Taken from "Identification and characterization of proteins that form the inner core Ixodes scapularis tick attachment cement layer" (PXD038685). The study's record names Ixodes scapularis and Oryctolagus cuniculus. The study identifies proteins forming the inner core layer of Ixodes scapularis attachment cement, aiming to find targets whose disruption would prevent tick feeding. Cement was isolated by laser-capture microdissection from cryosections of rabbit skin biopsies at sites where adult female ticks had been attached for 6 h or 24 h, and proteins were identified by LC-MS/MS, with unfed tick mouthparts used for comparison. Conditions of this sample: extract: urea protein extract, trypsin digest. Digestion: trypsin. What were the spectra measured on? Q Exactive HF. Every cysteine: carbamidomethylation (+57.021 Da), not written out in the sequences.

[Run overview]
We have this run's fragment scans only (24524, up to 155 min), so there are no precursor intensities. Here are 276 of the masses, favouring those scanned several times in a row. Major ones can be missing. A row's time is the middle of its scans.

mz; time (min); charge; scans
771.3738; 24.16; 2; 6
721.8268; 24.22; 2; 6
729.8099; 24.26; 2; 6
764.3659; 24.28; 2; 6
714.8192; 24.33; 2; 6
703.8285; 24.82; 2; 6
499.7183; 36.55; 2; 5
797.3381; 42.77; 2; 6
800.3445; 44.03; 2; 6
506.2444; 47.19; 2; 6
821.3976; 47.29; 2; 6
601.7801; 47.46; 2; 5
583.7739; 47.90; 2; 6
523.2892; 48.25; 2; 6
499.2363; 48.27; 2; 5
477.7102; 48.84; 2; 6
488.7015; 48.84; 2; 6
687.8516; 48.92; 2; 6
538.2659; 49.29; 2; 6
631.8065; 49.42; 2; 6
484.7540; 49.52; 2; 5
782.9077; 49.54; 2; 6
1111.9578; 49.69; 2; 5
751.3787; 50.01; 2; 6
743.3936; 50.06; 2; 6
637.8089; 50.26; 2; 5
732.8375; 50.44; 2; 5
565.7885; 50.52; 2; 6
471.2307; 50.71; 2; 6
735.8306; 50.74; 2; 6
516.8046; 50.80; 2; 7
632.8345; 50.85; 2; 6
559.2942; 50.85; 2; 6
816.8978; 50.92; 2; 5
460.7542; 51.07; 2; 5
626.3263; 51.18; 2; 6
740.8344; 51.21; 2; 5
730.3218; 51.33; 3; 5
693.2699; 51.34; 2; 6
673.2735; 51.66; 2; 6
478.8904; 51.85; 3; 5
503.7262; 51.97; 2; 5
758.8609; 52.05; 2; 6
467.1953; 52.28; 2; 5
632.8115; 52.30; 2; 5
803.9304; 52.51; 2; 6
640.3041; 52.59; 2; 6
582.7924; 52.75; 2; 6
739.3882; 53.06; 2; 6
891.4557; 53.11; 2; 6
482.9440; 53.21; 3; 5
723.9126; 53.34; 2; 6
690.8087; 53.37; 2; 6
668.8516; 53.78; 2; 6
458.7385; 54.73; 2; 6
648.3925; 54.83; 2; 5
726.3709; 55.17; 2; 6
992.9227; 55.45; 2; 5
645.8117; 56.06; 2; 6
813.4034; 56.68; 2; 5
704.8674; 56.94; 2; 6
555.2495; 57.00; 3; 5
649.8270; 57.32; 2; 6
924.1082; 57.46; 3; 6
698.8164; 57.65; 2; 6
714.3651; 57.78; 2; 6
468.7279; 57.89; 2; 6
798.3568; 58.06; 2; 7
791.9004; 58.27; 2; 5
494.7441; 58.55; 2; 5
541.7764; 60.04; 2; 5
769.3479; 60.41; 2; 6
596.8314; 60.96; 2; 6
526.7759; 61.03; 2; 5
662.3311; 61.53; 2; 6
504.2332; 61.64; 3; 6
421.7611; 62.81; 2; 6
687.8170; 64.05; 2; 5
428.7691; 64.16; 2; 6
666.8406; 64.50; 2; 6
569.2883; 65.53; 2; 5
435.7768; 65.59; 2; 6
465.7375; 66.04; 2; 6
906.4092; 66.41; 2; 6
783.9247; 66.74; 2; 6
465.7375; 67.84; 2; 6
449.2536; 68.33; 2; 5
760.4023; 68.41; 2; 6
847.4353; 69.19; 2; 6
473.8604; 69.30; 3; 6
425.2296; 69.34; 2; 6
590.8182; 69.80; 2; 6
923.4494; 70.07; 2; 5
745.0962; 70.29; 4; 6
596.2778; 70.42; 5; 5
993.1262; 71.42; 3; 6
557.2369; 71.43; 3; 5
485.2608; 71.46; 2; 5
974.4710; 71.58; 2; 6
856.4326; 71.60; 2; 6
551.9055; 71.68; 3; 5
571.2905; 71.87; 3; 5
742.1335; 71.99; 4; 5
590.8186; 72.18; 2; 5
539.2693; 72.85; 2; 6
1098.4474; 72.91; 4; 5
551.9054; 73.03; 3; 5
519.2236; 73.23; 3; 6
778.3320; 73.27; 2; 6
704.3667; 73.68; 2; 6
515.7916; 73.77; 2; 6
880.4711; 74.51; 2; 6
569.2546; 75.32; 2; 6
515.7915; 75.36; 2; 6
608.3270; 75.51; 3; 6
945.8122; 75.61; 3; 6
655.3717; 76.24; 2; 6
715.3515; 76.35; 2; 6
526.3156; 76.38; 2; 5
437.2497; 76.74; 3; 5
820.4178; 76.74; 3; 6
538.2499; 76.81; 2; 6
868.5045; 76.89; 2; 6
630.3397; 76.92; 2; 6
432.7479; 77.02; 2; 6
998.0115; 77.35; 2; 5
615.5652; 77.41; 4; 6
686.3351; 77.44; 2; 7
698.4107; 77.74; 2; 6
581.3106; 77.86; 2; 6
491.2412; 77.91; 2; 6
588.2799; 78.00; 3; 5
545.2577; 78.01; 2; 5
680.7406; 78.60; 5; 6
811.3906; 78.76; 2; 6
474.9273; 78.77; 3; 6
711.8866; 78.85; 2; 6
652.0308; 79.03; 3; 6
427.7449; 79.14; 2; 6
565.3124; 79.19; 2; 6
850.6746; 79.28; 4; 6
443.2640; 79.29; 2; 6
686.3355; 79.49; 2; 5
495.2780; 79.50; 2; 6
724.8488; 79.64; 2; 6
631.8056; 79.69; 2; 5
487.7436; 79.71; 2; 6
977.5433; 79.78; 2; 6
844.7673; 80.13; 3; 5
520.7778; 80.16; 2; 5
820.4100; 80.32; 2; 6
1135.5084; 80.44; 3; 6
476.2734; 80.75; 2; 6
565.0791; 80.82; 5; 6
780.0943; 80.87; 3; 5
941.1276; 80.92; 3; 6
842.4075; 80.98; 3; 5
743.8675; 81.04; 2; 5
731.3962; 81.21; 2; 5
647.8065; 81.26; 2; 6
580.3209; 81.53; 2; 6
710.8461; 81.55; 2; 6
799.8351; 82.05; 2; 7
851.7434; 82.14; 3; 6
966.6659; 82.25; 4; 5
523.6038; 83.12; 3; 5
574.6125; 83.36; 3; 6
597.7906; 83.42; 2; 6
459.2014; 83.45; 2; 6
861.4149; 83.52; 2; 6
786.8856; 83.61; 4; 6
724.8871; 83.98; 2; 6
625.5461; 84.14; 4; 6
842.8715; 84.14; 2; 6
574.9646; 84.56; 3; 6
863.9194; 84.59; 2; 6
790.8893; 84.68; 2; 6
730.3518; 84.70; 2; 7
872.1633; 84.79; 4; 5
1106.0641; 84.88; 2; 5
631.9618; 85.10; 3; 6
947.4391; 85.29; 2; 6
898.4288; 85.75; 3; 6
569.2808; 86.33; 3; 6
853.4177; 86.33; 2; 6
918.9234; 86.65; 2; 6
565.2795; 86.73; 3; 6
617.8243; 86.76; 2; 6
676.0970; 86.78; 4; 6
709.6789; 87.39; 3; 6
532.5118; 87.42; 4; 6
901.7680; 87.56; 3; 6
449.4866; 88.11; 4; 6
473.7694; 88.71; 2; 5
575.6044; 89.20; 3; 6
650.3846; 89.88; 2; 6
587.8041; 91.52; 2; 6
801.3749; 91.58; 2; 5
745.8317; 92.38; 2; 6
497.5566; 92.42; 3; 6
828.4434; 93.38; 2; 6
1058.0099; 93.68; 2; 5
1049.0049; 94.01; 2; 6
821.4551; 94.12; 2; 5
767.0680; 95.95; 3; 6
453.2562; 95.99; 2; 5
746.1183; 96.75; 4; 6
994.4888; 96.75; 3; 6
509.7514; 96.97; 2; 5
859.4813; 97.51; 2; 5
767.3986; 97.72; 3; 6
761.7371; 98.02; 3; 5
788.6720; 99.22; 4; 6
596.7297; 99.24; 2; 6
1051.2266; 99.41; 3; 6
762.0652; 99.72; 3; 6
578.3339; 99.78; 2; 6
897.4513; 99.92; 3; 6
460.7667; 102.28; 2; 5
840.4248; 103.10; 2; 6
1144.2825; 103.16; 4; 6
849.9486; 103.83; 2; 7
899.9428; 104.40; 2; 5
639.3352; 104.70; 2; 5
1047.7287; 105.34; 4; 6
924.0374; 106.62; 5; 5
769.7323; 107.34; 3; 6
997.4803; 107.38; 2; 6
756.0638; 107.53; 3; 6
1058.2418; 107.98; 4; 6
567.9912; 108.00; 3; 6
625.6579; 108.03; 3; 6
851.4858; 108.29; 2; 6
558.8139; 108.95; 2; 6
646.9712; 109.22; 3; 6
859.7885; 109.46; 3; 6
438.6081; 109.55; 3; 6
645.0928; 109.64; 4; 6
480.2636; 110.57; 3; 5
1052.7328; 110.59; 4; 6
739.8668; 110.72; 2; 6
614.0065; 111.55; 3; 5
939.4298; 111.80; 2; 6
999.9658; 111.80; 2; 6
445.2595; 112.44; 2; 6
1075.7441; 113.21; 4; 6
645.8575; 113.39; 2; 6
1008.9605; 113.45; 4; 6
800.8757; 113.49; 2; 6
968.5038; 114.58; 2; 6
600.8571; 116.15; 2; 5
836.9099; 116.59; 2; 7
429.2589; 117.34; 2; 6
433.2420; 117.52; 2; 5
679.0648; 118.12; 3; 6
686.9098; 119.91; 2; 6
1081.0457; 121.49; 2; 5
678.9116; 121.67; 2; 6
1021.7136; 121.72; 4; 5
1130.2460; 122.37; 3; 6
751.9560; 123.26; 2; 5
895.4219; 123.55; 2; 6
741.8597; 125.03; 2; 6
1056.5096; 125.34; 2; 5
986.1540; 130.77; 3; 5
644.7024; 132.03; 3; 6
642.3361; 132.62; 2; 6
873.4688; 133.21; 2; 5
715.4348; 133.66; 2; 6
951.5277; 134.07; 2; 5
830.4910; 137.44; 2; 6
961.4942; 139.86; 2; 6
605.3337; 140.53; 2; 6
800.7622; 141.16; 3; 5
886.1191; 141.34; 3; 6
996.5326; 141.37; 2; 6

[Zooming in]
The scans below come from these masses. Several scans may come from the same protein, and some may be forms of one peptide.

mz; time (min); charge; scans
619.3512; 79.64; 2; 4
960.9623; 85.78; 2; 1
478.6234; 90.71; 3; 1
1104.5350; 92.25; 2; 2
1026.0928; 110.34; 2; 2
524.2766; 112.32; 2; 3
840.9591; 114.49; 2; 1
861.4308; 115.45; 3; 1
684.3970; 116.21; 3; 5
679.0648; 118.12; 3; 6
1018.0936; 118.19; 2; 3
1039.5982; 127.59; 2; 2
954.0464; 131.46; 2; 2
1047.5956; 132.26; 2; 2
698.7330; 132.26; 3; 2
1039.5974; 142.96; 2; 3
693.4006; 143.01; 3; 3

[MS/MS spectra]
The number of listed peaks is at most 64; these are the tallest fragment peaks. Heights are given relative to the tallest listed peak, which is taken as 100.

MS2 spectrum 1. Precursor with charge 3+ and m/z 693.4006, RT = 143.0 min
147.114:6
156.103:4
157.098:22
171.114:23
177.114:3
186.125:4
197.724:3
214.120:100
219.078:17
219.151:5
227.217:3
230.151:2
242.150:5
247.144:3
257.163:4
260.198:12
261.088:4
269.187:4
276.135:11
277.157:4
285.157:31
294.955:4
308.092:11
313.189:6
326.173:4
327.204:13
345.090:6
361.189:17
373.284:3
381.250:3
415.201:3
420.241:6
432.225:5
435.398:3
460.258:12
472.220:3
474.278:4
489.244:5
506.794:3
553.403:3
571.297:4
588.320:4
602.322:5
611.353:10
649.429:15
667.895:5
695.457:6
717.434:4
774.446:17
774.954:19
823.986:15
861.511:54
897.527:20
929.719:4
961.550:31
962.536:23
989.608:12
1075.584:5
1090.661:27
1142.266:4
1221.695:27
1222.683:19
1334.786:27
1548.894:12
Sequences that fit:
1. [Carbamyl]-IGAFVNVLMTKPDLYLLK	85%
2. other	15%
Protein: Putative vitellogenin-2 (A0A4D5RG15)
Peak identities:
* 214.120 = b2
* 861.511 = y7
* 285.157 = b3
* 961.550 = y17²⁺
* 1221.695 = y10
* 1090.661 = y9
* 1334.786 = y11
* 157.098 = b1
* 897.527 = y15²⁺
* 774.954 = y13²⁺ 13C
* 774.446 = y13²⁺
* 361.189 = int. FVN
* 649.429 = y5
* 823.986 = y14²⁺
* 327.204 = int. NVL
* 989.608 = y8
* 460.258 = int. FVNV
* 260.198 = y2
* 276.135 = int. GAF
* 611.353 = y10²⁺
* 313.189 = int. VNV
* 147.114 = y1
* 667.895 = y11²⁺
* 432.225 = b4
* 219.151 = int. FV-CO
* 602.322 = int. PDLYL
* 474.278 = int. LMTK
* 257.163 = a3
* 717.434 = y12²⁺
* 186.125 = a2
* 326.173 = int. PDL
* 277.157 = int. LY
* 247.144 = int. FV
* 373.284 = y3
* 230.151 = int. TK

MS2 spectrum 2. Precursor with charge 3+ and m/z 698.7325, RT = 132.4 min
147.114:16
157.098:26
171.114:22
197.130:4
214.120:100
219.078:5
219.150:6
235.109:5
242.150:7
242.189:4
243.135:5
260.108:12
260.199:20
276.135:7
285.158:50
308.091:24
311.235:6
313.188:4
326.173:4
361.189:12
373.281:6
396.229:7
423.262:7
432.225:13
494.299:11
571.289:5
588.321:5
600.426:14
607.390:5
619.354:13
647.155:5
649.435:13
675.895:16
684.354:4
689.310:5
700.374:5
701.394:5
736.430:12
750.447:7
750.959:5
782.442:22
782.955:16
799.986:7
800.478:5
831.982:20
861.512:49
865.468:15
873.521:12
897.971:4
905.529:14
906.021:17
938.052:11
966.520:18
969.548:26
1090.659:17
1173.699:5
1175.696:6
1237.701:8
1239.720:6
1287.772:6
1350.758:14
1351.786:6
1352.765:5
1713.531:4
Relative to scan 1, this peptide measures about 16.00 Da heavier. Shared peaks include that scan's b3, b4, y1, y2, y3, y5, y7 and y9. Shifted by that mass, divided by the ion's charge: that scan's y10 to 1237.701, y10²⁺ to 619.354, y11²⁺ to 675.895, y13²⁺ to 782.442, y14²⁺ to 831.982.
Sequences that fit:
1. [Carbamyl]-IGAFVNVLM[Oxidation]TKPDLYLLK	90%
Protein: Putative vitellogenin-2 (A0A4D5RG15)
Peak identities:
* 214.120 = b2
* 285.158 = b3
* 861.512 = y7
* 969.548 = y17²⁺
* 157.098 = b1
* 782.442 = y13²⁺
* 260.199 = y2
* 831.982 = y14²⁺
* 1090.659 = y9
* 675.895 = y11²⁺
* 147.114 = y1
* 905.529 = y15²⁺
* 649.435 = y5
* 432.225 = b4
* 619.354 = y10²⁺
* 361.189 = int. FVN
* 873.521 = y15-CH4SO²⁺
* 1237.701 = y10
* 276.135 = int. GAF
* 799.986 = y14-CH4SO²⁺
* 750.447 = y13-CH4SO²⁺
* 373.281 = y3
* 1173.699 = y10-CH4SO
* 242.189 = y2-H2O
* 313.188 = int. VNV
* 326.173 = int. PDL

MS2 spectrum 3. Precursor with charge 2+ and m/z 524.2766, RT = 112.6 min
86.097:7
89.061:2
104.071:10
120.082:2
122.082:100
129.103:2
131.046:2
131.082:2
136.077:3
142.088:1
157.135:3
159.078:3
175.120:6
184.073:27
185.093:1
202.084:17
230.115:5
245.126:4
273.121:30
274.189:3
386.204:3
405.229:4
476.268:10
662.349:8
Sequences that fit:
1. [Carbamyl]-SAALWAMVR	90%
Protein: Putative vitellogenin-2 (A0A4D5RG15)
Peak identities:
* 273.121 = b3
* 184.073 = b2-H2O
* 202.084 = b2
* 476.268 = y4
* 662.349 = y5
* 86.097 = Imm-L/I
* 175.120 = y1
* 245.126 = a3
* 405.229 = y3
* 386.204 = b4
* 274.189 = y2
* 131.046 = b1

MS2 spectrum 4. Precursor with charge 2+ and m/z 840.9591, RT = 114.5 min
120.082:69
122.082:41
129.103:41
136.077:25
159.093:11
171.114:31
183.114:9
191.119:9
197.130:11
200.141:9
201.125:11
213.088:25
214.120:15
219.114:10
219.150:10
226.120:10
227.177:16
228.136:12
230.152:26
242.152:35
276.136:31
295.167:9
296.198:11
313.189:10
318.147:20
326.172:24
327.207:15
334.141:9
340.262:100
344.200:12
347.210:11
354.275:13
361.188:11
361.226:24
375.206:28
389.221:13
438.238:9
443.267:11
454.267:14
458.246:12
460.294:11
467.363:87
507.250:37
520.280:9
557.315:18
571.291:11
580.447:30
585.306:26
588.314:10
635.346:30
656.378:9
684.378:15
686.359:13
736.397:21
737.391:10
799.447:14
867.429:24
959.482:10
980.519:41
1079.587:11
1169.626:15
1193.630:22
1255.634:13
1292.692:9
Sequences that fit:
1. IGAFVNVLMTKPDLY	99%
Protein: Putative vitellogenin-2 (A0A4D5RG15)
Peak identities:
* 120.082 = Imm-F
* 980.519 = y8
* 507.250 = y4
* 242.152 = b3
* 276.136 = int. GAF
* 171.114 = b2
* 635.346 = y5
* 375.206 = int. GAFV
* 585.306 = b6-NH3
* 136.077 = Imm-Y
* 361.226 = a4
* 326.172 = int. PDL
* 867.429 = y7
* 1193.630 = y10
* 736.397 = y6
* 327.207 = int. NVL
* 684.378 = b7-NH3
* 454.267 = int. KPDL
* 389.221 = b4
* 458.246 = int. NVLM
* 344.200 = int. VLM
* 361.188 = int. FVN
* 1079.587 = y9
* 313.189 = int. VNV
* 588.314 = y10-H2O²⁺
* 1292.692 = y11
* 295.167 = y2

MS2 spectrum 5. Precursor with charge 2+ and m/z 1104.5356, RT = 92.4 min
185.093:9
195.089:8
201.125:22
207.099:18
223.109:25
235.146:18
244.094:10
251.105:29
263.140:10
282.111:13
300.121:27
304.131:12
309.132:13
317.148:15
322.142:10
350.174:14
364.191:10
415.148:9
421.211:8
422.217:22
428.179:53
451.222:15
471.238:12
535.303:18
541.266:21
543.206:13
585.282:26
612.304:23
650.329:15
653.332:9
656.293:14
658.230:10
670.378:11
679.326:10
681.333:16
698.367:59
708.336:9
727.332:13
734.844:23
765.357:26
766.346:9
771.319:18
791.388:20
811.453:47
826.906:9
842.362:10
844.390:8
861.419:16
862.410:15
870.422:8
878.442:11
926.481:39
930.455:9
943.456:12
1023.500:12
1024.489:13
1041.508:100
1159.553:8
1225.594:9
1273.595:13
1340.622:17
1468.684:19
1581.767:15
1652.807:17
Sequences that fit:
1. YIGHNIIDDPSDQLASYVTS	99%
Protein: Putative vitellogenin-2 (A0A4D5RG15)
Peak identities:
* 1041.508 = b9
* 698.367 = b6
* 428.179 = int. PSDQ
* 811.453 = b7
* 926.481 = b8
* 251.105 = int. SY
* 300.121 = int. DPS
* 585.282 = b5
* 223.109 = int. SY-CO
* 612.304 = int. PSDQLA
* 734.844 = b13²⁺
* 422.217 = int. IGHN
* 201.125 = int. VT
* 541.266 = int. PSDQL
* 791.388 = b14²⁺
* 1468.684 = b13
* 235.146 = int. YV-CO
* 207.099 = y2
* 1340.622 = b12
* 1652.807 = b15
* 861.419 = b16-H2O²⁺
* 451.222 = y4-H2O
* 1581.767 = b14
* 350.174 = int. SYV
* 1024.489 = b9-NH3
* 309.132 = int. GHN
* 282.111 = int. DPS-H2O
* 304.131 = int. ASY-H2O
* 471.238 = b4
* 1023.500 = b9-H2O
* 244.094 = int. DQ
* 263.140 = int. YV
* 364.191 = int. YVT
* 322.142 = int. ASY
* 185.093 = int. PS
* 826.906 = b15²⁺
* 415.148 = int. DDPS
* 1225.594 = b11
* 421.211 = int. ASYV
* 870.422 = b16²⁺
* 195.089 = int. GH

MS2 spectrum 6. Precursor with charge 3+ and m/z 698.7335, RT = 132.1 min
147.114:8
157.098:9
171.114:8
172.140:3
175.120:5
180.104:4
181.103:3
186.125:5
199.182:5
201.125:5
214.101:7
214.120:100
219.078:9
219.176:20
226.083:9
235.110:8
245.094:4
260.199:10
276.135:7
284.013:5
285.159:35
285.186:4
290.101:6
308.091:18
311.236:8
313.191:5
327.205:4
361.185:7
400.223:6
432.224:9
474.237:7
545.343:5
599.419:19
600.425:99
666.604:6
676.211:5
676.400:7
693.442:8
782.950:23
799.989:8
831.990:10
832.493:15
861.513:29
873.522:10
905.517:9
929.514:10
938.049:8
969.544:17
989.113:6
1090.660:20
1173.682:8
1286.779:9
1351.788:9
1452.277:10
Sequences that fit:
1. [Carbamyl]-IGAFVNVLM[Oxidation]TKPDLYLLK	40%
2. other	60%
Protein: Putative vitellogenin-2 (A0A4D5RG15), if the peptide is right
Peak identities:
* 214.120 = b2
* 285.159 = b3
* 861.513 = y7
* 1090.660 = y9
* 969.544 = y17²⁺
* 832.493 = y14²⁺ 13C
* 831.990 = y14²⁺
* 873.522 = y15-CH4SO²⁺
* 260.199 = y2
* 905.517 = y15²⁺
* 432.224 = b4
* 1286.779 = y11-CH4SO
* 157.098 = b1
* 799.989 = y14-CH4SO²⁺
* 147.114 = y1
* 276.135 = int. GAF
* 313.191 = int. VNV
* 186.125 = a2
* 327.205 = int. NVL

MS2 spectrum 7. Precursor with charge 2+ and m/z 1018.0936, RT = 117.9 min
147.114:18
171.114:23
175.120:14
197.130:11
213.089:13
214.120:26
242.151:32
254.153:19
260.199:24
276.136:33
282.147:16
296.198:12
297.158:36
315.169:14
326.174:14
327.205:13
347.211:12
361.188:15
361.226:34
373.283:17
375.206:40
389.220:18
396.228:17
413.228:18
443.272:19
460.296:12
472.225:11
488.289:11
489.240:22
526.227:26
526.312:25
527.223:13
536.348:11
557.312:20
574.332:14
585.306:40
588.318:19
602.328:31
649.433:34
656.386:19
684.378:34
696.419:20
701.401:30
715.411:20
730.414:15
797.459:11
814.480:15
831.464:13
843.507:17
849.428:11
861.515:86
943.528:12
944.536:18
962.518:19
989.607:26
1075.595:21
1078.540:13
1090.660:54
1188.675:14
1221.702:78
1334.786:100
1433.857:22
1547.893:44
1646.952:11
Against scan 1, the neutral mass is about 43.01 Da lighter. Recurring here: scan 1's y2, y3, y5, y7, y8, y9, y10 and y11. Shifted by that mass: that scan's b2 to 171.114, b3 to 242.151, b4 to 389.220.
Sequences that fit:
1. IGAFVNVLMTKPDLYLLK	99%
Protein: Putative vitellogenin-2 (A0A4D5RG15)
Peak identities:
* 1334.786 = y11
* 861.515 = y7
* 1221.702 = y10
* 1090.660 = y9
* 1547.893 = y13
* 585.306 = b6-NH3
* 375.206 = int. GAFV
* 649.433 = y5
* 684.378 = b7-NH3
* 361.226 = a4
* 276.136 = int. GAF
* 242.151 = b3
* 602.328 = b6
* 701.401 = b7
* 214.120 = int. VN
* 989.607 = y8
* 260.199 = y2
* 171.114 = b2
* 1433.857 = y12
* 489.240 = int. PDLY
* 715.411 = int. PDLYLL
* 147.114 = y1
* 389.220 = b4
* 843.507 = y7-H2O
* 373.283 = y3
* 814.480 = b8
* 361.188 = int. FVN
* 326.174 = int. PDL
* 327.205 = int. NVL
* 213.089 = int. PD
* 460.296 = a5
* 1646.952 = y14
* 797.459 = b8-NH3
* 488.289 = b5
* 536.348 = y4

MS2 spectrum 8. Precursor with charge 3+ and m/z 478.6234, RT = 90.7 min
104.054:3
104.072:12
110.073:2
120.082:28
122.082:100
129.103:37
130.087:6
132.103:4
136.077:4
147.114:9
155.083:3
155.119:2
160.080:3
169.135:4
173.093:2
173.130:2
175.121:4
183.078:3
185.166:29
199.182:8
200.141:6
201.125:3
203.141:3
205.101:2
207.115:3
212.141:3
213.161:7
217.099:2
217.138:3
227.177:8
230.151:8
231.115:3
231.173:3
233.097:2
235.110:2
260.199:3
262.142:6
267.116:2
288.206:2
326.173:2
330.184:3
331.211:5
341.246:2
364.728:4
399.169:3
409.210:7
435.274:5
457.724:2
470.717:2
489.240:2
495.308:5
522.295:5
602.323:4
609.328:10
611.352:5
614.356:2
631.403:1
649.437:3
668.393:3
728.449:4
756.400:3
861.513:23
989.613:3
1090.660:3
Against scan 7, this peptide measures about 601.32 Da lighter. The peaks in common include scan 7's y1, y2, y5, y7, y8 and y9. Moved by the same mass: that scan's b8 to 213.161 (b2 here).
Sequences that fit:
1. VLMTKPDLYLLK	99%
Protein: Putative vitellogenin-2 (A0A4D5RG15)
Peak identities:
* 129.103 = y1-H2O
* 185.166 = a2
* 861.513 = y7
* 147.114 = y1
* 213.161 = b2
* 130.087 = y1-NH3
* 611.352 = y10²⁺
* 495.308 = y8²⁺
* 602.323 = int. PDLYL
* 136.077 = Imm-Y
* 104.054 = Imm-M
* 1090.660 = y9
* 260.199 = y2
* 989.613 = y8
* 649.437 = y5
* 489.240 = int. PDLY
* 326.173 = int. PDL

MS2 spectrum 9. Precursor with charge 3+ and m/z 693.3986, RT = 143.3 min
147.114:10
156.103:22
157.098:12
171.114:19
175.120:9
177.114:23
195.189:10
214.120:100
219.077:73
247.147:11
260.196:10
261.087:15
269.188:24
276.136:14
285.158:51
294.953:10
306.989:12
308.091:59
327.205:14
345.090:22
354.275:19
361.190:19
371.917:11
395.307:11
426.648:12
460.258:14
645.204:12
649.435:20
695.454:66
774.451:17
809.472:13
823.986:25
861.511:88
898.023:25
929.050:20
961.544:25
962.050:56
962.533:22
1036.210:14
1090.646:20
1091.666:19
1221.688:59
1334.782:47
Same precursor as scan 1 and at about the same time. The peaks in common include that scan's y5, y7, y9, y10, y11, y13²⁺, y14²⁺ and y17²⁺.
Sequences that fit:
1. [Carbamyl]-IGAFVNVLMTKPDLYLLK	85%
2. other	15%
Protein: Putative vitellogenin-2 (A0A4D5RG15)
Peak identities:
* 214.120 = b2
* 861.511 = y7
* 1221.688 = y10
* 962.050 = y17²⁺ 13C
* 285.158 = b3
* 1334.782 = y11
* 823.986 = y14²⁺
* 961.544 = y17²⁺
* 1090.646 = y9
* 649.435 = y5
* 361.190 = int. FVN
* 774.451 = y13²⁺
* 276.136 = int. GAF
* 460.258 = int. FVNV
* 327.205 = int. NVL
* 157.098 = b1
* 247.147 = int. FV
* 260.196 = y2
* 147.114 = y1

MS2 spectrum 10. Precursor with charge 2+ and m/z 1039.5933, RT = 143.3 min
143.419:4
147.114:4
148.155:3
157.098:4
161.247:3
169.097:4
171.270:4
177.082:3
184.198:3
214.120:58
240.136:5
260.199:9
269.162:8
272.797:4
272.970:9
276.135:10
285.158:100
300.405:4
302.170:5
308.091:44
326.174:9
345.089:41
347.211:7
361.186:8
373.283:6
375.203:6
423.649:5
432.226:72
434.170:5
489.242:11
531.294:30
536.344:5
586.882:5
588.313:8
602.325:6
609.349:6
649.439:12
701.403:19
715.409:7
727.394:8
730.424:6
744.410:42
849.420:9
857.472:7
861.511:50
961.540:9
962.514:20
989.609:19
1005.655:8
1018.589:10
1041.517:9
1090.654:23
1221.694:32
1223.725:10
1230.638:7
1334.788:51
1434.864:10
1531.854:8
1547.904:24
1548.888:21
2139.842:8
The same neutral mass as scan 9, in a different charge state and at about the same time. Recurring here: that scan's y1, y2, y5, y7, y9, y10, y11 and y17²⁺.
Sequences that fit:
1. [Carbamyl]-IGAFVNVLMTKPDLYLLK	90%
Protein: Putative vitellogenin-2 (A0A4D5RG15)
Peak identities:
* 285.158 = b3
* 432.226 = b4
* 214.120 = b2
* 1334.788 = y11
* 861.511 = y7
* 744.410 = b7
* 1221.694 = y10
* 531.294 = b5
* 1547.904 = y13
* 1090.654 = y9
* 989.609 = y8
* 649.439 = y5
* 276.135 = int. GAF
* 326.174 = int. PDL
* 260.199 = y2
* 961.540 = y17²⁺
* 361.186 = int. FVN
* 715.409 = int. PDLYLL
* 602.325 = int. PDLYL
* 609.349 = b11²⁺
* 375.203 = int. GAFV
* 373.283 = y3
* 536.344 = y4
* 147.114 = y1
* 157.098 = b1

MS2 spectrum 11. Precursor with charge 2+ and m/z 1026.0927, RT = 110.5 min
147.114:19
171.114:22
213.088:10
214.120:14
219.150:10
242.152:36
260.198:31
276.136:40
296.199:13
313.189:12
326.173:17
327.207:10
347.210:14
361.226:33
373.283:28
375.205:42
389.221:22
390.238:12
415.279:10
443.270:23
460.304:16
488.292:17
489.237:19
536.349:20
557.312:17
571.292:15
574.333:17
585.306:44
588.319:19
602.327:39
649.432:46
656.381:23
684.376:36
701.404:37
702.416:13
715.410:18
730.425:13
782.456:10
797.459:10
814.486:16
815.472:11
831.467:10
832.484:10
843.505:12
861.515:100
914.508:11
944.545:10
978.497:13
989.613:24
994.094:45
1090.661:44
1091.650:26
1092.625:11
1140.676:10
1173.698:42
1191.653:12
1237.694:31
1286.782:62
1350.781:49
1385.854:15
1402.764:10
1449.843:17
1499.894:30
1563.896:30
Compared with scan 7, the neutral mass is about 16.00 Da heavier. The peaks in common include scan 7's y1, y2, y3, y4, y5, y7, y8 and y9. Moved by the same mass: scan 7's y10 to 1237.694, y11 to 1350.781, y12 to 1449.843, y13 to 1563.896.
Sequences that fit:
1. IGAFVNVLM[Oxidation]TKPDLYLLK	99%
Protein: Putative vitellogenin-2 (A0A4D5RG15)
Peak identities:
* 861.515 = y7
* 1286.782 = y11-CH4SO
* 1350.781 = y11
* 649.432 = y5
* 994.094 = parent-CH4SO²⁺
* 585.306 = b6-NH3
* 1090.661 = y9
* 1173.698 = y10-CH4SO
* 375.205 = int. GAFV
* 276.136 = int. GAF
* 602.327 = int. PDLYL
* 701.404 = b7
* 242.152 = b3
* 684.376 = b7-NH3
* 361.226 = a4
* 1237.694 = y10
* 260.198 = y2
* 1499.894 = y13-CH4SO
* 1563.896 = y13
* 373.283 = y3
* 989.613 = y8
* 389.221 = b4
* 171.114 = b2
* 536.349 = y4
* 489.237 = int. PDLY
* 147.114 = y1
* 715.410 = int. PDLYLL
* 1449.843 = y12
* 488.292 = b5
* 326.173 = int. PDL
* 814.486 = b8
* 1385.854 = y12-CH4SO
* 214.120 = int. VN
* 390.238 = int. LYL
* 843.505 = y7-H2O
* 313.189 = int. VNV
* 782.456 = y13²⁺
* 797.459 = b8-NH3
* 327.207 = int. NVL
* 1402.764 = b13
* 213.088 = int. PD

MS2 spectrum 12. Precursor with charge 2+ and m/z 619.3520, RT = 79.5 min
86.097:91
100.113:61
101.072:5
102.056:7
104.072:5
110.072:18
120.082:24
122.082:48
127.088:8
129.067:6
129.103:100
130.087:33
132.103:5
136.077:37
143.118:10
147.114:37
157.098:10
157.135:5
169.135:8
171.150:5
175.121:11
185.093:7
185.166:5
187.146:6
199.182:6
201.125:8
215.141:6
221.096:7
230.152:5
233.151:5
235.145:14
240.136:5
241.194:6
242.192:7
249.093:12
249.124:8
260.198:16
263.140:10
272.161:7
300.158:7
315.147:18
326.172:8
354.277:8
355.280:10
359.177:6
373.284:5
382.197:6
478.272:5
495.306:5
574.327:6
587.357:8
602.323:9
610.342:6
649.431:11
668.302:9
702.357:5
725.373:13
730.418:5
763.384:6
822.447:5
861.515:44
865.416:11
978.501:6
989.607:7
Relative to scan 11, this peptide measures about 813.48 Da lighter. Recurring here: scan 11's y1, y2, y3, y5, y7 and y8.
Sequences that fit:
1. M[Oxidation]TKPDLYLLK	99%
Protein: Putative vitellogenin-2 (A0A4D5RG15)
Peak identities:
* 129.103 = y1-H2O
* 86.097 = Imm-L/I
* 861.515 = y7
* 136.077 = Imm-Y
* 147.114 = y1
* 130.087 = y1-NH3
* 260.198 = y2
* 249.093 = b2
* 865.416 = b7
* 649.431 = y5
* 602.323 = int. PDLYL
* 326.172 = int. PDL
* 185.093 = b2-CH4SO
* 989.607 = y8
* 221.096 = a2
* 978.501 = b8
* 359.177 = b3-H2O
* 610.342 = parent-H2O²⁺
* 495.306 = y8²⁺
* 702.357 = b6
* 373.284 = y3

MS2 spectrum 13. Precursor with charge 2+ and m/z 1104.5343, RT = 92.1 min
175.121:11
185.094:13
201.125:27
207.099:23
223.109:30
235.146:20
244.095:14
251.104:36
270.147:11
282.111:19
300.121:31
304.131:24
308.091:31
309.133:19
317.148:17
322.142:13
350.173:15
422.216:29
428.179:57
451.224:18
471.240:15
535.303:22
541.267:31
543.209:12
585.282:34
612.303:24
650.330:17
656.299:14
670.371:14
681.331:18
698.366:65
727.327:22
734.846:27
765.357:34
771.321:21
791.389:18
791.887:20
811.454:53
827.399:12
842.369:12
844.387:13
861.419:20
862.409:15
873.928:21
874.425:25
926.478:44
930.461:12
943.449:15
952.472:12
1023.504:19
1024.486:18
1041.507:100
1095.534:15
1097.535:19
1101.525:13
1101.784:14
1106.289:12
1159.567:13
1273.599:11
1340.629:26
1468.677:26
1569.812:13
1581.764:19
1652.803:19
The same precursor as scan 5 and at about the same time. Recurring here: that scan's b9, b12, b13, b13²⁺, b14, b14²⁺, b15 and y2.
Sequences that fit:
1. YIGHNIIDDPSDQLASYVTS	99%
Protein: Putative vitellogenin-2 (A0A4D5RG15)
Peak identities:
* 1041.507 = b9
* 698.366 = b6
* 428.179 = int. PSDQ
* 811.454 = b7
* 926.478 = b8
* 251.104 = int. SY
* 585.282 = b5
* 300.121 = int. DPS
* 541.267 = int. PSDQL
* 223.109 = int. SY-CO
* 422.216 = int. IGHN
* 201.125 = int. VT
* 734.846 = b13²⁺
* 1340.629 = b12
* 1468.677 = b13
* 612.303 = int. PSDQLA
* 304.131 = int. ASY-H2O
* 207.099 = y2
* 791.887 = b14²⁺ 13C
* 861.419 = b16-H2O²⁺
* 1023.504 = b9-H2O
* 1652.803 = b15
* 1581.764 = b14
* 282.111 = int. DPS-H2O
* 309.133 = int. GHN
* 1024.486 = b9-NH3
* 791.389 = b14²⁺
* 451.224 = y4-H2O
* 471.240 = b4
* 350.173 = int. SYV
* 1095.534 = parent-H2O²⁺
* 943.449 = b17-NH3²⁺
* 670.371 = a6
* 244.095 = int. DQ
* 185.094 = int. PS
* 322.142 = int. ASY

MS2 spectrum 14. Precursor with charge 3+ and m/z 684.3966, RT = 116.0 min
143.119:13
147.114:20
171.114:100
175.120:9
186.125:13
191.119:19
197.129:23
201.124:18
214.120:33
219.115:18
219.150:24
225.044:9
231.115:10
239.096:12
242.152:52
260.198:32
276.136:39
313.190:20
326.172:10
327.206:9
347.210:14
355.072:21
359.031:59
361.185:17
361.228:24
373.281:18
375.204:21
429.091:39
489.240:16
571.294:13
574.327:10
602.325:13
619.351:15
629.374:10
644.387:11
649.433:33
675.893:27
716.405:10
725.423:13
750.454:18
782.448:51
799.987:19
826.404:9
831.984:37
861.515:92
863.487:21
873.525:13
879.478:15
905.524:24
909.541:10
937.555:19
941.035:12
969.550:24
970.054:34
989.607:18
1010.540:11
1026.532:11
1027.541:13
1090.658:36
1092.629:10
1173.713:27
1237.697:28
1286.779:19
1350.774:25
The same neutral mass as scan 11, at another charge, but 5 min later. The peaks in common include that scan's y3, y5, y7, y8, y9, y10, y11 and y13²⁺.
Sequences that fit:
1. IGAFVNVLM[Oxidation]TKPDLYLLK	99%
Protein: Putative vitellogenin-2 (A0A4D5RG15)
Peak identities:
* 171.114 = b2
* 861.515 = y7
* 242.152 = b3
* 782.448 = y13²⁺
* 276.136 = int. GAF
* 831.984 = y14²⁺
* 1090.658 = y9
* 970.054 = y17²⁺ 13C
* 214.120 = int. VN
* 649.433 = y5
* 260.198 = y2
* 1237.697 = y10
* 675.893 = y11²⁺
* 1350.774 = y11
* 969.550 = y17²⁺
* 905.524 = y15²⁺
* 375.204 = int. GAFV
* 147.114 = y1
* 313.190 = int. VNV
* 799.987 = y14-CH4SO²⁺
* 1286.779 = y11-CH4SO
* 937.555 = y17-CH4SO²⁺
* 191.119 = int. AF-CO
* 989.607 = y8
* 750.454 = y13-CH4SO²⁺
* 219.115 = int. AF
* 373.281 = y3
* 489.240 = int. PDLY
* 619.351 = y10²⁺
* 602.325 = int. PDLYL
* 725.423 = y12²⁺
* 186.125 = int. VN-CO
* 143.119 = a2
* 941.035 = y16²⁺
* 326.172 = int. PDL
* 327.206 = int. NVL

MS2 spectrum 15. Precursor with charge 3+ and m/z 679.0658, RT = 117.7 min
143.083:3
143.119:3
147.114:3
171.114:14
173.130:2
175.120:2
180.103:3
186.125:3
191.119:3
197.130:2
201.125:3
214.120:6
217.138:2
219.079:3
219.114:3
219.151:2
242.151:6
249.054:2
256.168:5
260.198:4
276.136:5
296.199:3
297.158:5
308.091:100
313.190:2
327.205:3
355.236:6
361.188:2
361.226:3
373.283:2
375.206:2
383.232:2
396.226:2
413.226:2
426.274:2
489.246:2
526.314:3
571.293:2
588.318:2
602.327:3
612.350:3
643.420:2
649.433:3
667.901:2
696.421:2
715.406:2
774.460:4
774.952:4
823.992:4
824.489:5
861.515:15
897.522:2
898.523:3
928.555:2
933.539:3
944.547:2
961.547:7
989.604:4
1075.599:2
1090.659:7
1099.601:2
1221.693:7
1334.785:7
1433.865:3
The same neutral mass as scan 7, in a different charge state and at about the same time. The peaks in common include scan 7's y3, y5, y7, y8, y9, y10, y11 and y12.
Sequences that fit:
1. IGAFVNVLMTKPDLYLLK	99%
Protein: Putative vitellogenin-2 (A0A4D5RG15)
Peak identities:
* 861.515 = y7
* 171.114 = b2
* 1090.659 = y9
* 1221.693 = y10
* 1334.785 = y11
* 961.547 = y17²⁺
* 242.151 = b3
* 276.136 = int. GAF
* 824.489 = y14²⁺ 13C
* 823.992 = y14²⁺
* 260.198 = y2
* 774.460 = y13²⁺
* 989.604 = y8
* 327.205 = int. NVL
* 143.119 = a2
* 147.114 = y1
* 649.433 = y5
* 602.327 = b6
* 1433.865 = y12
* 426.274 = int. VNVL
* 715.406 = int. PDLYLL
* 361.188 = int. FVN
* 373.283 = y3
* 313.190 = int. VNV
* 375.206 = int. GAFV
* 667.901 = y11²⁺
* 897.522 = y15²⁺

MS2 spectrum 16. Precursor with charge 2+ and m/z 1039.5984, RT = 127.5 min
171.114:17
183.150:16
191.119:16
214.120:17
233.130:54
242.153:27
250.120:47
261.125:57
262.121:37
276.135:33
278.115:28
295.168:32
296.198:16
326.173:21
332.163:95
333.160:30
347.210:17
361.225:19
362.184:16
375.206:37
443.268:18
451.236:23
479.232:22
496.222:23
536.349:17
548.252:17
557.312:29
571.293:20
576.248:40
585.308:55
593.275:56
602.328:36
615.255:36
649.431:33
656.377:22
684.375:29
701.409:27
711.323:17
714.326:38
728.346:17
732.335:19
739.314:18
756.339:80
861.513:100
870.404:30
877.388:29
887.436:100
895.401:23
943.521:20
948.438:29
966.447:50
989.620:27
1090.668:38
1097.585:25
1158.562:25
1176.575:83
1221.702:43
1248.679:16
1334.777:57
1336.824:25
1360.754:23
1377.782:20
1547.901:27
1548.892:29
Sequences that fit: none found

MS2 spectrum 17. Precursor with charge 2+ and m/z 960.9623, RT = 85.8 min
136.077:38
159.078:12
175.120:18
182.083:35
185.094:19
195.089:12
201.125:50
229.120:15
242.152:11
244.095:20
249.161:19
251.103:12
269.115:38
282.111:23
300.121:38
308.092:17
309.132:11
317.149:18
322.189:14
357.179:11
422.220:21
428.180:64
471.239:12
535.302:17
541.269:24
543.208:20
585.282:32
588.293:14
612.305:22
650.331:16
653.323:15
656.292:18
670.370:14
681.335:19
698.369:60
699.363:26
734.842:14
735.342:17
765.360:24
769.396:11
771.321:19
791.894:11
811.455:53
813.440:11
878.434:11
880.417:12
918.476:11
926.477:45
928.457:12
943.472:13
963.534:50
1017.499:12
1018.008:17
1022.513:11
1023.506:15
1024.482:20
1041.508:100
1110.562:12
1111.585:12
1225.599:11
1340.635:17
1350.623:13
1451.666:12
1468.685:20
Compared with scan 13, this peptide measures about 287.14 Da lighter. Shared peaks include scan 13's b5, b6, b7, b8, b9, b12, b13 and b13²⁺.
Sequences that fit:
1. YIGHNIIDDPSDQLASY	99%
Protein: Putative vitellogenin-2 (A0A4D5RG15)
Peak identities:
* 1041.508 = b9
* 428.180 = int. PSDQ
* 698.369 = b6
* 811.455 = b7
* 201.125 = int. ID-CO
* 926.477 = b8
* 269.115 = y2
* 300.121 = int. DPS
* 136.077 = Imm-Y
* 182.083 = y1
* 585.282 = b5
* 541.269 = int. PSDQL
* 282.111 = int. DPS-H2O
* 612.305 = int. PSDQLA
* 422.220 = int. IGHN
* 1468.685 = b13
* 244.095 = int. DQ
* 1024.482 = b9-NH3
* 185.094 = int. PS
* 681.335 = b6-NH3
* 249.161 = a2
* 1340.635 = b12
* 735.342 = b13²⁺ 13C
* 1023.506 = b9-H2O
* 229.120 = int. ID
* 670.370 = a6
* 734.842 = b13²⁺
* 159.078 = int. AS
* 471.239 = b4
* 251.103 = y2-H2O
* 880.417 = y8
* 1451.666 = b13-NH3
* 195.089 = int. GH
* 1225.599 = b11
* 242.152 = int. QL
* 309.132 = int. GHN
* 357.179 = int. DQL

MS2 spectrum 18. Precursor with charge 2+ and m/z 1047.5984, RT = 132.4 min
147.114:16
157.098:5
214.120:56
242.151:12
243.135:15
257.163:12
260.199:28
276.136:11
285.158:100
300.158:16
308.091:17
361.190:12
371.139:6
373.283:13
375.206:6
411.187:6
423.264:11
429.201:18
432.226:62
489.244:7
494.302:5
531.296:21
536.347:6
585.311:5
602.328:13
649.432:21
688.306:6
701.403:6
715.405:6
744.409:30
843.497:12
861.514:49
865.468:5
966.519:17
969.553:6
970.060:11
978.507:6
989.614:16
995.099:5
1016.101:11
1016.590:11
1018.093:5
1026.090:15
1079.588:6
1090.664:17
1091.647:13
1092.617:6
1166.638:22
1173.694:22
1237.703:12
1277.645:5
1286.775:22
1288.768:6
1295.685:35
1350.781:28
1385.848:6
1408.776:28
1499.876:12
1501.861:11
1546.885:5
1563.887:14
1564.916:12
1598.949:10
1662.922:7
Same neutral mass as scan 2, at another charge and at about the same time. The peaks in common include that scan's y1, y2, y3, y5, y7, y9, y10 and y17²⁺.
Sequences that fit:
1. [Carbamyl]-IGAFVNVLM[Oxidation]TKPDLYLLK	90%
Protein: Putative vitellogenin-2 (A0A4D5RG15)
Peak identities:
* 285.158 = b3
* 432.226 = b4
* 214.120 = b2
* 861.514 = y7
* 744.409 = b7
* 260.199 = y2
* 1350.781 = y11
* 1173.694 = y10-CH4SO
* 1286.775 = y11-CH4SO
* 531.296 = b5
* 649.432 = y5
* 1090.664 = y9
* 147.114 = y1
* 989.614 = y8
* 1563.887 = y13
* 373.283 = y3
* 1237.703 = y10
* 843.497 = y7-H2O
* 361.190 = int. FVN
* 257.163 = a3
* 970.060 = y17²⁺ 13C
* 276.136 = int. GAF
* 715.405 = int. PDLYLL
* 375.206 = int. GAFV
* 536.347 = y4
* 969.553 = y17²⁺
* 1385.848 = y12-CH4SO
* 157.098 = b1

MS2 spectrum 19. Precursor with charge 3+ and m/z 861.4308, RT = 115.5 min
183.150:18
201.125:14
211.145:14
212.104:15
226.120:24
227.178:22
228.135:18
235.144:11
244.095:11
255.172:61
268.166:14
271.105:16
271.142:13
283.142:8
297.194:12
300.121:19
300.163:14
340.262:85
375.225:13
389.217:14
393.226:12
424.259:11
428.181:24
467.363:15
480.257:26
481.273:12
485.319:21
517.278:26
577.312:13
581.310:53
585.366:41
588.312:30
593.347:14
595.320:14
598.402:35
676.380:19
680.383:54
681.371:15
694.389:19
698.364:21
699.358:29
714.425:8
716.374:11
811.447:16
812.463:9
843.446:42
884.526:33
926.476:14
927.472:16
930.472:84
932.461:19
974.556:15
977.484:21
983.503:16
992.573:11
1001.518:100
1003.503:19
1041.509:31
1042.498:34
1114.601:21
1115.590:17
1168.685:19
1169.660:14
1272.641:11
Relative to scan 5, the neutral mass is about 374.21 Da heavier. The peaks in common include that scan's b6, b7, b8 and b9. Moved by the same mass: scan 5's y2 to 581.310 (y5 here).
Sequences that fit:
1. YIGHNIIDDPSDQLASYVTSAFR	99%
Protein: Putative vitellogenin-2 (A0A4D5RG15)
Peak identities:
* 1001.518 = y9
* 930.472 = y8
* 680.383 = y6
* 581.310 = y5
* 843.446 = y7
* 1041.509 = b9
* 480.257 = y4
* 428.181 = int. PSDQ
* 1114.601 = y10
* 698.364 = b6
* 300.121 = int. DPS
* 927.472 = b8 13C
* 811.447 = b7
* 983.503 = y9-H2O
* 926.476 = b8
* 393.226 = y3

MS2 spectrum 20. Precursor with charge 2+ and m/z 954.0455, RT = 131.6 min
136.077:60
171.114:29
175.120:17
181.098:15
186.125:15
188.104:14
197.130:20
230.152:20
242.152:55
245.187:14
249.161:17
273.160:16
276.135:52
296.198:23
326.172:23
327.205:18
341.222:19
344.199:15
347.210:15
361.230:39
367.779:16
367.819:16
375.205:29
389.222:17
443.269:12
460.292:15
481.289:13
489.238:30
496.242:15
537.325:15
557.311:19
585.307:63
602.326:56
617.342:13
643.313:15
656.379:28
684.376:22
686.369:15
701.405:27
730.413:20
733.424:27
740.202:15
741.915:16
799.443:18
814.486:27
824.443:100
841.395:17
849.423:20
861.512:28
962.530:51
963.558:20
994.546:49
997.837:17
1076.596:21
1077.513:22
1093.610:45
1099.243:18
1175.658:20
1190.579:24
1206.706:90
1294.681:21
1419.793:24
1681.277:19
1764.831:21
Relative to scan 7, the neutral mass is about 128.10 Da lighter. Shared peaks include scan 7's b2, b3, b4, b6, b7 and b8. Shifted by that mass: that scan's y3 to 245.187 (y2 here), y7 to 733.424 (y6 here), y8 to 861.512 (y7 here), y10 to 1093.610 (y9 here), y11 to 1206.706 (y10 here).
Sequences that fit:
1. IGAFVNVLMTKPDLYLL	99%
Protein: Putative vitellogenin-2 (A0A4D5RG15)
Peak identities:
* 1206.706 = y10
* 585.307 = b6-NH3
* 136.077 = Imm-Y
* 602.326 = b6
* 242.152 = b3
* 276.135 = int. GAF
* 1093.610 = y9
* 489.238 = int. PDLY
* 375.205 = int. GAFV
* 171.114 = b2
* 861.512 = y7
* 814.486 = b8
* 701.405 = b7
* 733.424 = y6
* 1419.793 = y12
* 326.172 = int. PDL
* 684.376 = b7-NH3
* 1076.596 = y9-NH3
* 327.205 = int. NVL
* 389.222 = b4
* 741.915 = b14-NH3²⁺
* 344.199 = int. VLM
* 245.187 = y2

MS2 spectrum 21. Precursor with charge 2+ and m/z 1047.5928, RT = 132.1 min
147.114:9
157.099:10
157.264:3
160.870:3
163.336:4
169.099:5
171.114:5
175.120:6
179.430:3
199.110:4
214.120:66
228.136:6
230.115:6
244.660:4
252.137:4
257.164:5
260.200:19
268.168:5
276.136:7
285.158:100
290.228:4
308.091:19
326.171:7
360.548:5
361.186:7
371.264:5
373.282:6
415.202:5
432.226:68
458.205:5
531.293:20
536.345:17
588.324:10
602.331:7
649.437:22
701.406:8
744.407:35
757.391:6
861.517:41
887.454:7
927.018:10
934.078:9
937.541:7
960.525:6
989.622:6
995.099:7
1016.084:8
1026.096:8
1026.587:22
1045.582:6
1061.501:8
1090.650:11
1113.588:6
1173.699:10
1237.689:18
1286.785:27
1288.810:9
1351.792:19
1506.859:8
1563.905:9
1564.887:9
The same neutral mass as scan 2, in a different charge state and at about the same time. Recurring here: scan 2's b4, y1, y2, y3, y5, y7, y9 and y10.
Sequences that fit:
1. [Carbamyl]-IGAFVNVLM[Oxidation]TKPDLYLLK	90%
Protein: Putative vitellogenin-2 (A0A4D5RG15)
Peak identities:
* 285.158 = b3
* 432.226 = b4
* 214.120 = b2
* 861.517 = y7
* 744.407 = b7
* 1286.785 = y11-CH4SO
* 649.437 = y5
* 531.293 = b5
* 260.200 = y2
* 1237.689 = y10
* 536.345 = y4
* 1090.650 = y9
* 1173.699 = y10-CH4SO
* 157.099 = b1
* 1563.905 = y13
* 147.114 = y1
* 276.136 = int. GAF
* 326.171 = int. PDL
* 989.622 = y8
* 373.282 = y3
* 960.525 = y17-H2O²⁺
* 257.164 = a3

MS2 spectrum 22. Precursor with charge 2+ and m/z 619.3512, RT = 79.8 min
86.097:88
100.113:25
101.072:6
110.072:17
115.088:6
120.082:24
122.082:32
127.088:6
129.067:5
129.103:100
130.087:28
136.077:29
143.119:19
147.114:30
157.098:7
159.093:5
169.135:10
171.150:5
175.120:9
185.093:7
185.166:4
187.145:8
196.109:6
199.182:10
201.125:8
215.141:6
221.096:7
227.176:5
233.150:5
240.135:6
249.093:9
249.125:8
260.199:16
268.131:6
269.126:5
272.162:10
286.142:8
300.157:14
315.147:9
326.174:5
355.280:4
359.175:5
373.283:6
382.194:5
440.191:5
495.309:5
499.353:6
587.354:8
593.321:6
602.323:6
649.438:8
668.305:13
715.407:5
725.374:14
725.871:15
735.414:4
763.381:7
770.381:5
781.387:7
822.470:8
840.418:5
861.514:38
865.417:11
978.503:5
Same precursor as scan 12 and at about the same time. Shared peaks include that scan's b7, b8, y1, y2, y3, y5, y7 and y8²⁺.
Sequences that fit:
1. M[Oxidation]TKPDLYLLK	99%
Protein: Putative vitellogenin-2 (A0A4D5RG15)
Peak identities:
* 129.103 = y1-H2O
* 86.097 = Imm-L/I
* 861.514 = y7
* 147.114 = y1
* 136.077 = Imm-Y
* 130.087 = y1-NH3
* 260.199 = y2
* 865.417 = b7
* 249.093 = b2
* 649.438 = y5
* 587.354 = parent-CH4SO²⁺
* 185.093 = b2-CH4SO
* 221.096 = a2
* 373.283 = y3
* 602.323 = int. PDLYL
* 495.309 = y8²⁺
* 978.503 = b8
* 359.175 = b3-H2O
* 715.407 = int. PDLYLL
* 326.174 = int. PDL

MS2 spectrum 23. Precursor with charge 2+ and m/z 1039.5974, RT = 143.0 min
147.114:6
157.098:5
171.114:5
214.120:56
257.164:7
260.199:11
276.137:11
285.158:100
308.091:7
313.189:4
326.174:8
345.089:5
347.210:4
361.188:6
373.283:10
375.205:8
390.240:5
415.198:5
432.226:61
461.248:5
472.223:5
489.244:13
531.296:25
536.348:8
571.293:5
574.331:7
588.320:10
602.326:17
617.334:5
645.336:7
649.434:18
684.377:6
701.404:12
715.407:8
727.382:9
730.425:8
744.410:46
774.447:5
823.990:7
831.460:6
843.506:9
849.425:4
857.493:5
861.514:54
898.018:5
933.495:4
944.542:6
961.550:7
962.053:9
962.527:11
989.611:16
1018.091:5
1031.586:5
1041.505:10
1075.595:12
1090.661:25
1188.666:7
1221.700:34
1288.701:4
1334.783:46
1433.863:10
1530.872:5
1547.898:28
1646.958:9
The same neutral mass as scan 1, at another charge and at about the same time. The peaks in common include that scan's y7, y8, y9, y10, y11, y13²⁺, y14²⁺ and y17²⁺.
Sequences that fit:
1. [Carbamyl]-IGAFVNVLMTKPDLYLLK	90%
Protein: Putative vitellogenin-2 (A0A4D5RG15)
Peak identities:
* 285.158 = b3
* 432.226 = b4
* 214.120 = b2
* 861.514 = y7
* 1334.783 = y11
* 744.410 = b7
* 1221.700 = y10
* 1547.898 = y13
* 531.296 = b5
* 1090.661 = y9
* 649.434 = y5
* 602.326 = int. PDLYL
* 989.611 = y8
* 260.199 = y2
* 276.137 = int. GAF
* 373.283 = y3
* 1433.863 = y12
* 843.506 = y7-H2O
* 962.053 = y17²⁺ 13C
* 1646.958 = y14
* 727.382 = b7-NH3
* 715.407 = int. PDLYLL
* 326.174 = int. PDL
* 375.205 = int. GAFV
* 536.348 = y4
* 257.164 = a3
* 645.336 = b6
* 961.550 = y17²⁺
* 823.990 = y14²⁺
* 361.188 = int. FVN
* 147.114 = y1
* 157.098 = b1
* 390.240 = int. LYL
* 857.493 = b8
* 774.447 = y13²⁺
* 1530.872 = y13-NH3
* 313.189 = int. VNV

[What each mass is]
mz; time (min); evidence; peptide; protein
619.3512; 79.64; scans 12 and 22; M[Oxidation]TKPDLYLLK; Putative vitellogenin-2 (A0A4D5RG15)
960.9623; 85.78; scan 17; YIGHNIIDDPSDQLASY; Putative vitellogenin-2 (A0A4D5RG15)
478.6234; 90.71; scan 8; VLMTKPDLYLLK; Putative vitellogenin-2 (A0A4D5RG15)
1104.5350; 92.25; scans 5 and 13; YIGHNIIDDPSDQLASYVTS; Putative vitellogenin-2 (A0A4D5RG15)
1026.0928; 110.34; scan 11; IGAFVNVLM[Oxidation]TKPDLYLLK; Putative vitellogenin-2 (A0A4D5RG15)
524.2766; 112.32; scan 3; [Carbamyl]-SAALWAMVR; Putative vitellogenin-2 (A0A4D5RG15)
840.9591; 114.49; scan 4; IGAFVNVLMTKPDLY; Putative vitellogenin-2 (A0A4D5RG15)
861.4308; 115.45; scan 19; YIGHNIIDDPSDQLASYVTSAFR; Putative vitellogenin-2 (A0A4D5RG15)
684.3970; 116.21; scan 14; IGAFVNVLM[Oxidation]TKPDLYLLK; Putative vitellogenin-2 (A0A4D5RG15)
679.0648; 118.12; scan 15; IGAFVNVLMTKPDLYLLK; Putative vitellogenin-2 (A0A4D5RG15)
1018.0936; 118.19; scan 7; IGAFVNVLMTKPDLYLLK; Putative vitellogenin-2 (A0A4D5RG15)
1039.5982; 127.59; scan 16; unknown; -
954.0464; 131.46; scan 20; IGAFVNVLMTKPDLYLL; Putative vitellogenin-2 (A0A4D5RG15)
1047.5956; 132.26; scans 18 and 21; [Carbamyl]-IGAFVNVLM[Oxidation]TKPDLYLLK; Putative vitellogenin-2 (A0A4D5RG15)
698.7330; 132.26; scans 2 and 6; [Carbamyl]-IGAFVNVLM[Oxidation]TKPDLYLLK; Putative vitellogenin-2 (A0A4D5RG15)
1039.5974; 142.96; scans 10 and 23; [Carbamyl]-IGAFVNVLMTKPDLYLLK; Putative vitellogenin-2 (A0A4D5RG15)
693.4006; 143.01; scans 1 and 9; [Carbamyl]-IGAFVNVLMTKPDLYLLK; Putative vitellogenin-2 (A0A4D5RG15)

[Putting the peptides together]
- Scans 1, 2, 3, 4, 5, 7, 8, 9, 10, 11, 12, 13, 14, 15, 17, 18, 19, 20, 21, 22 and 23: 9 peptides of Putative vitellogenin-2 (A0A4D5RG15). These scans cover residues 543-551 and 579-619 of its 1537 residues. Scan 6 may belong here too.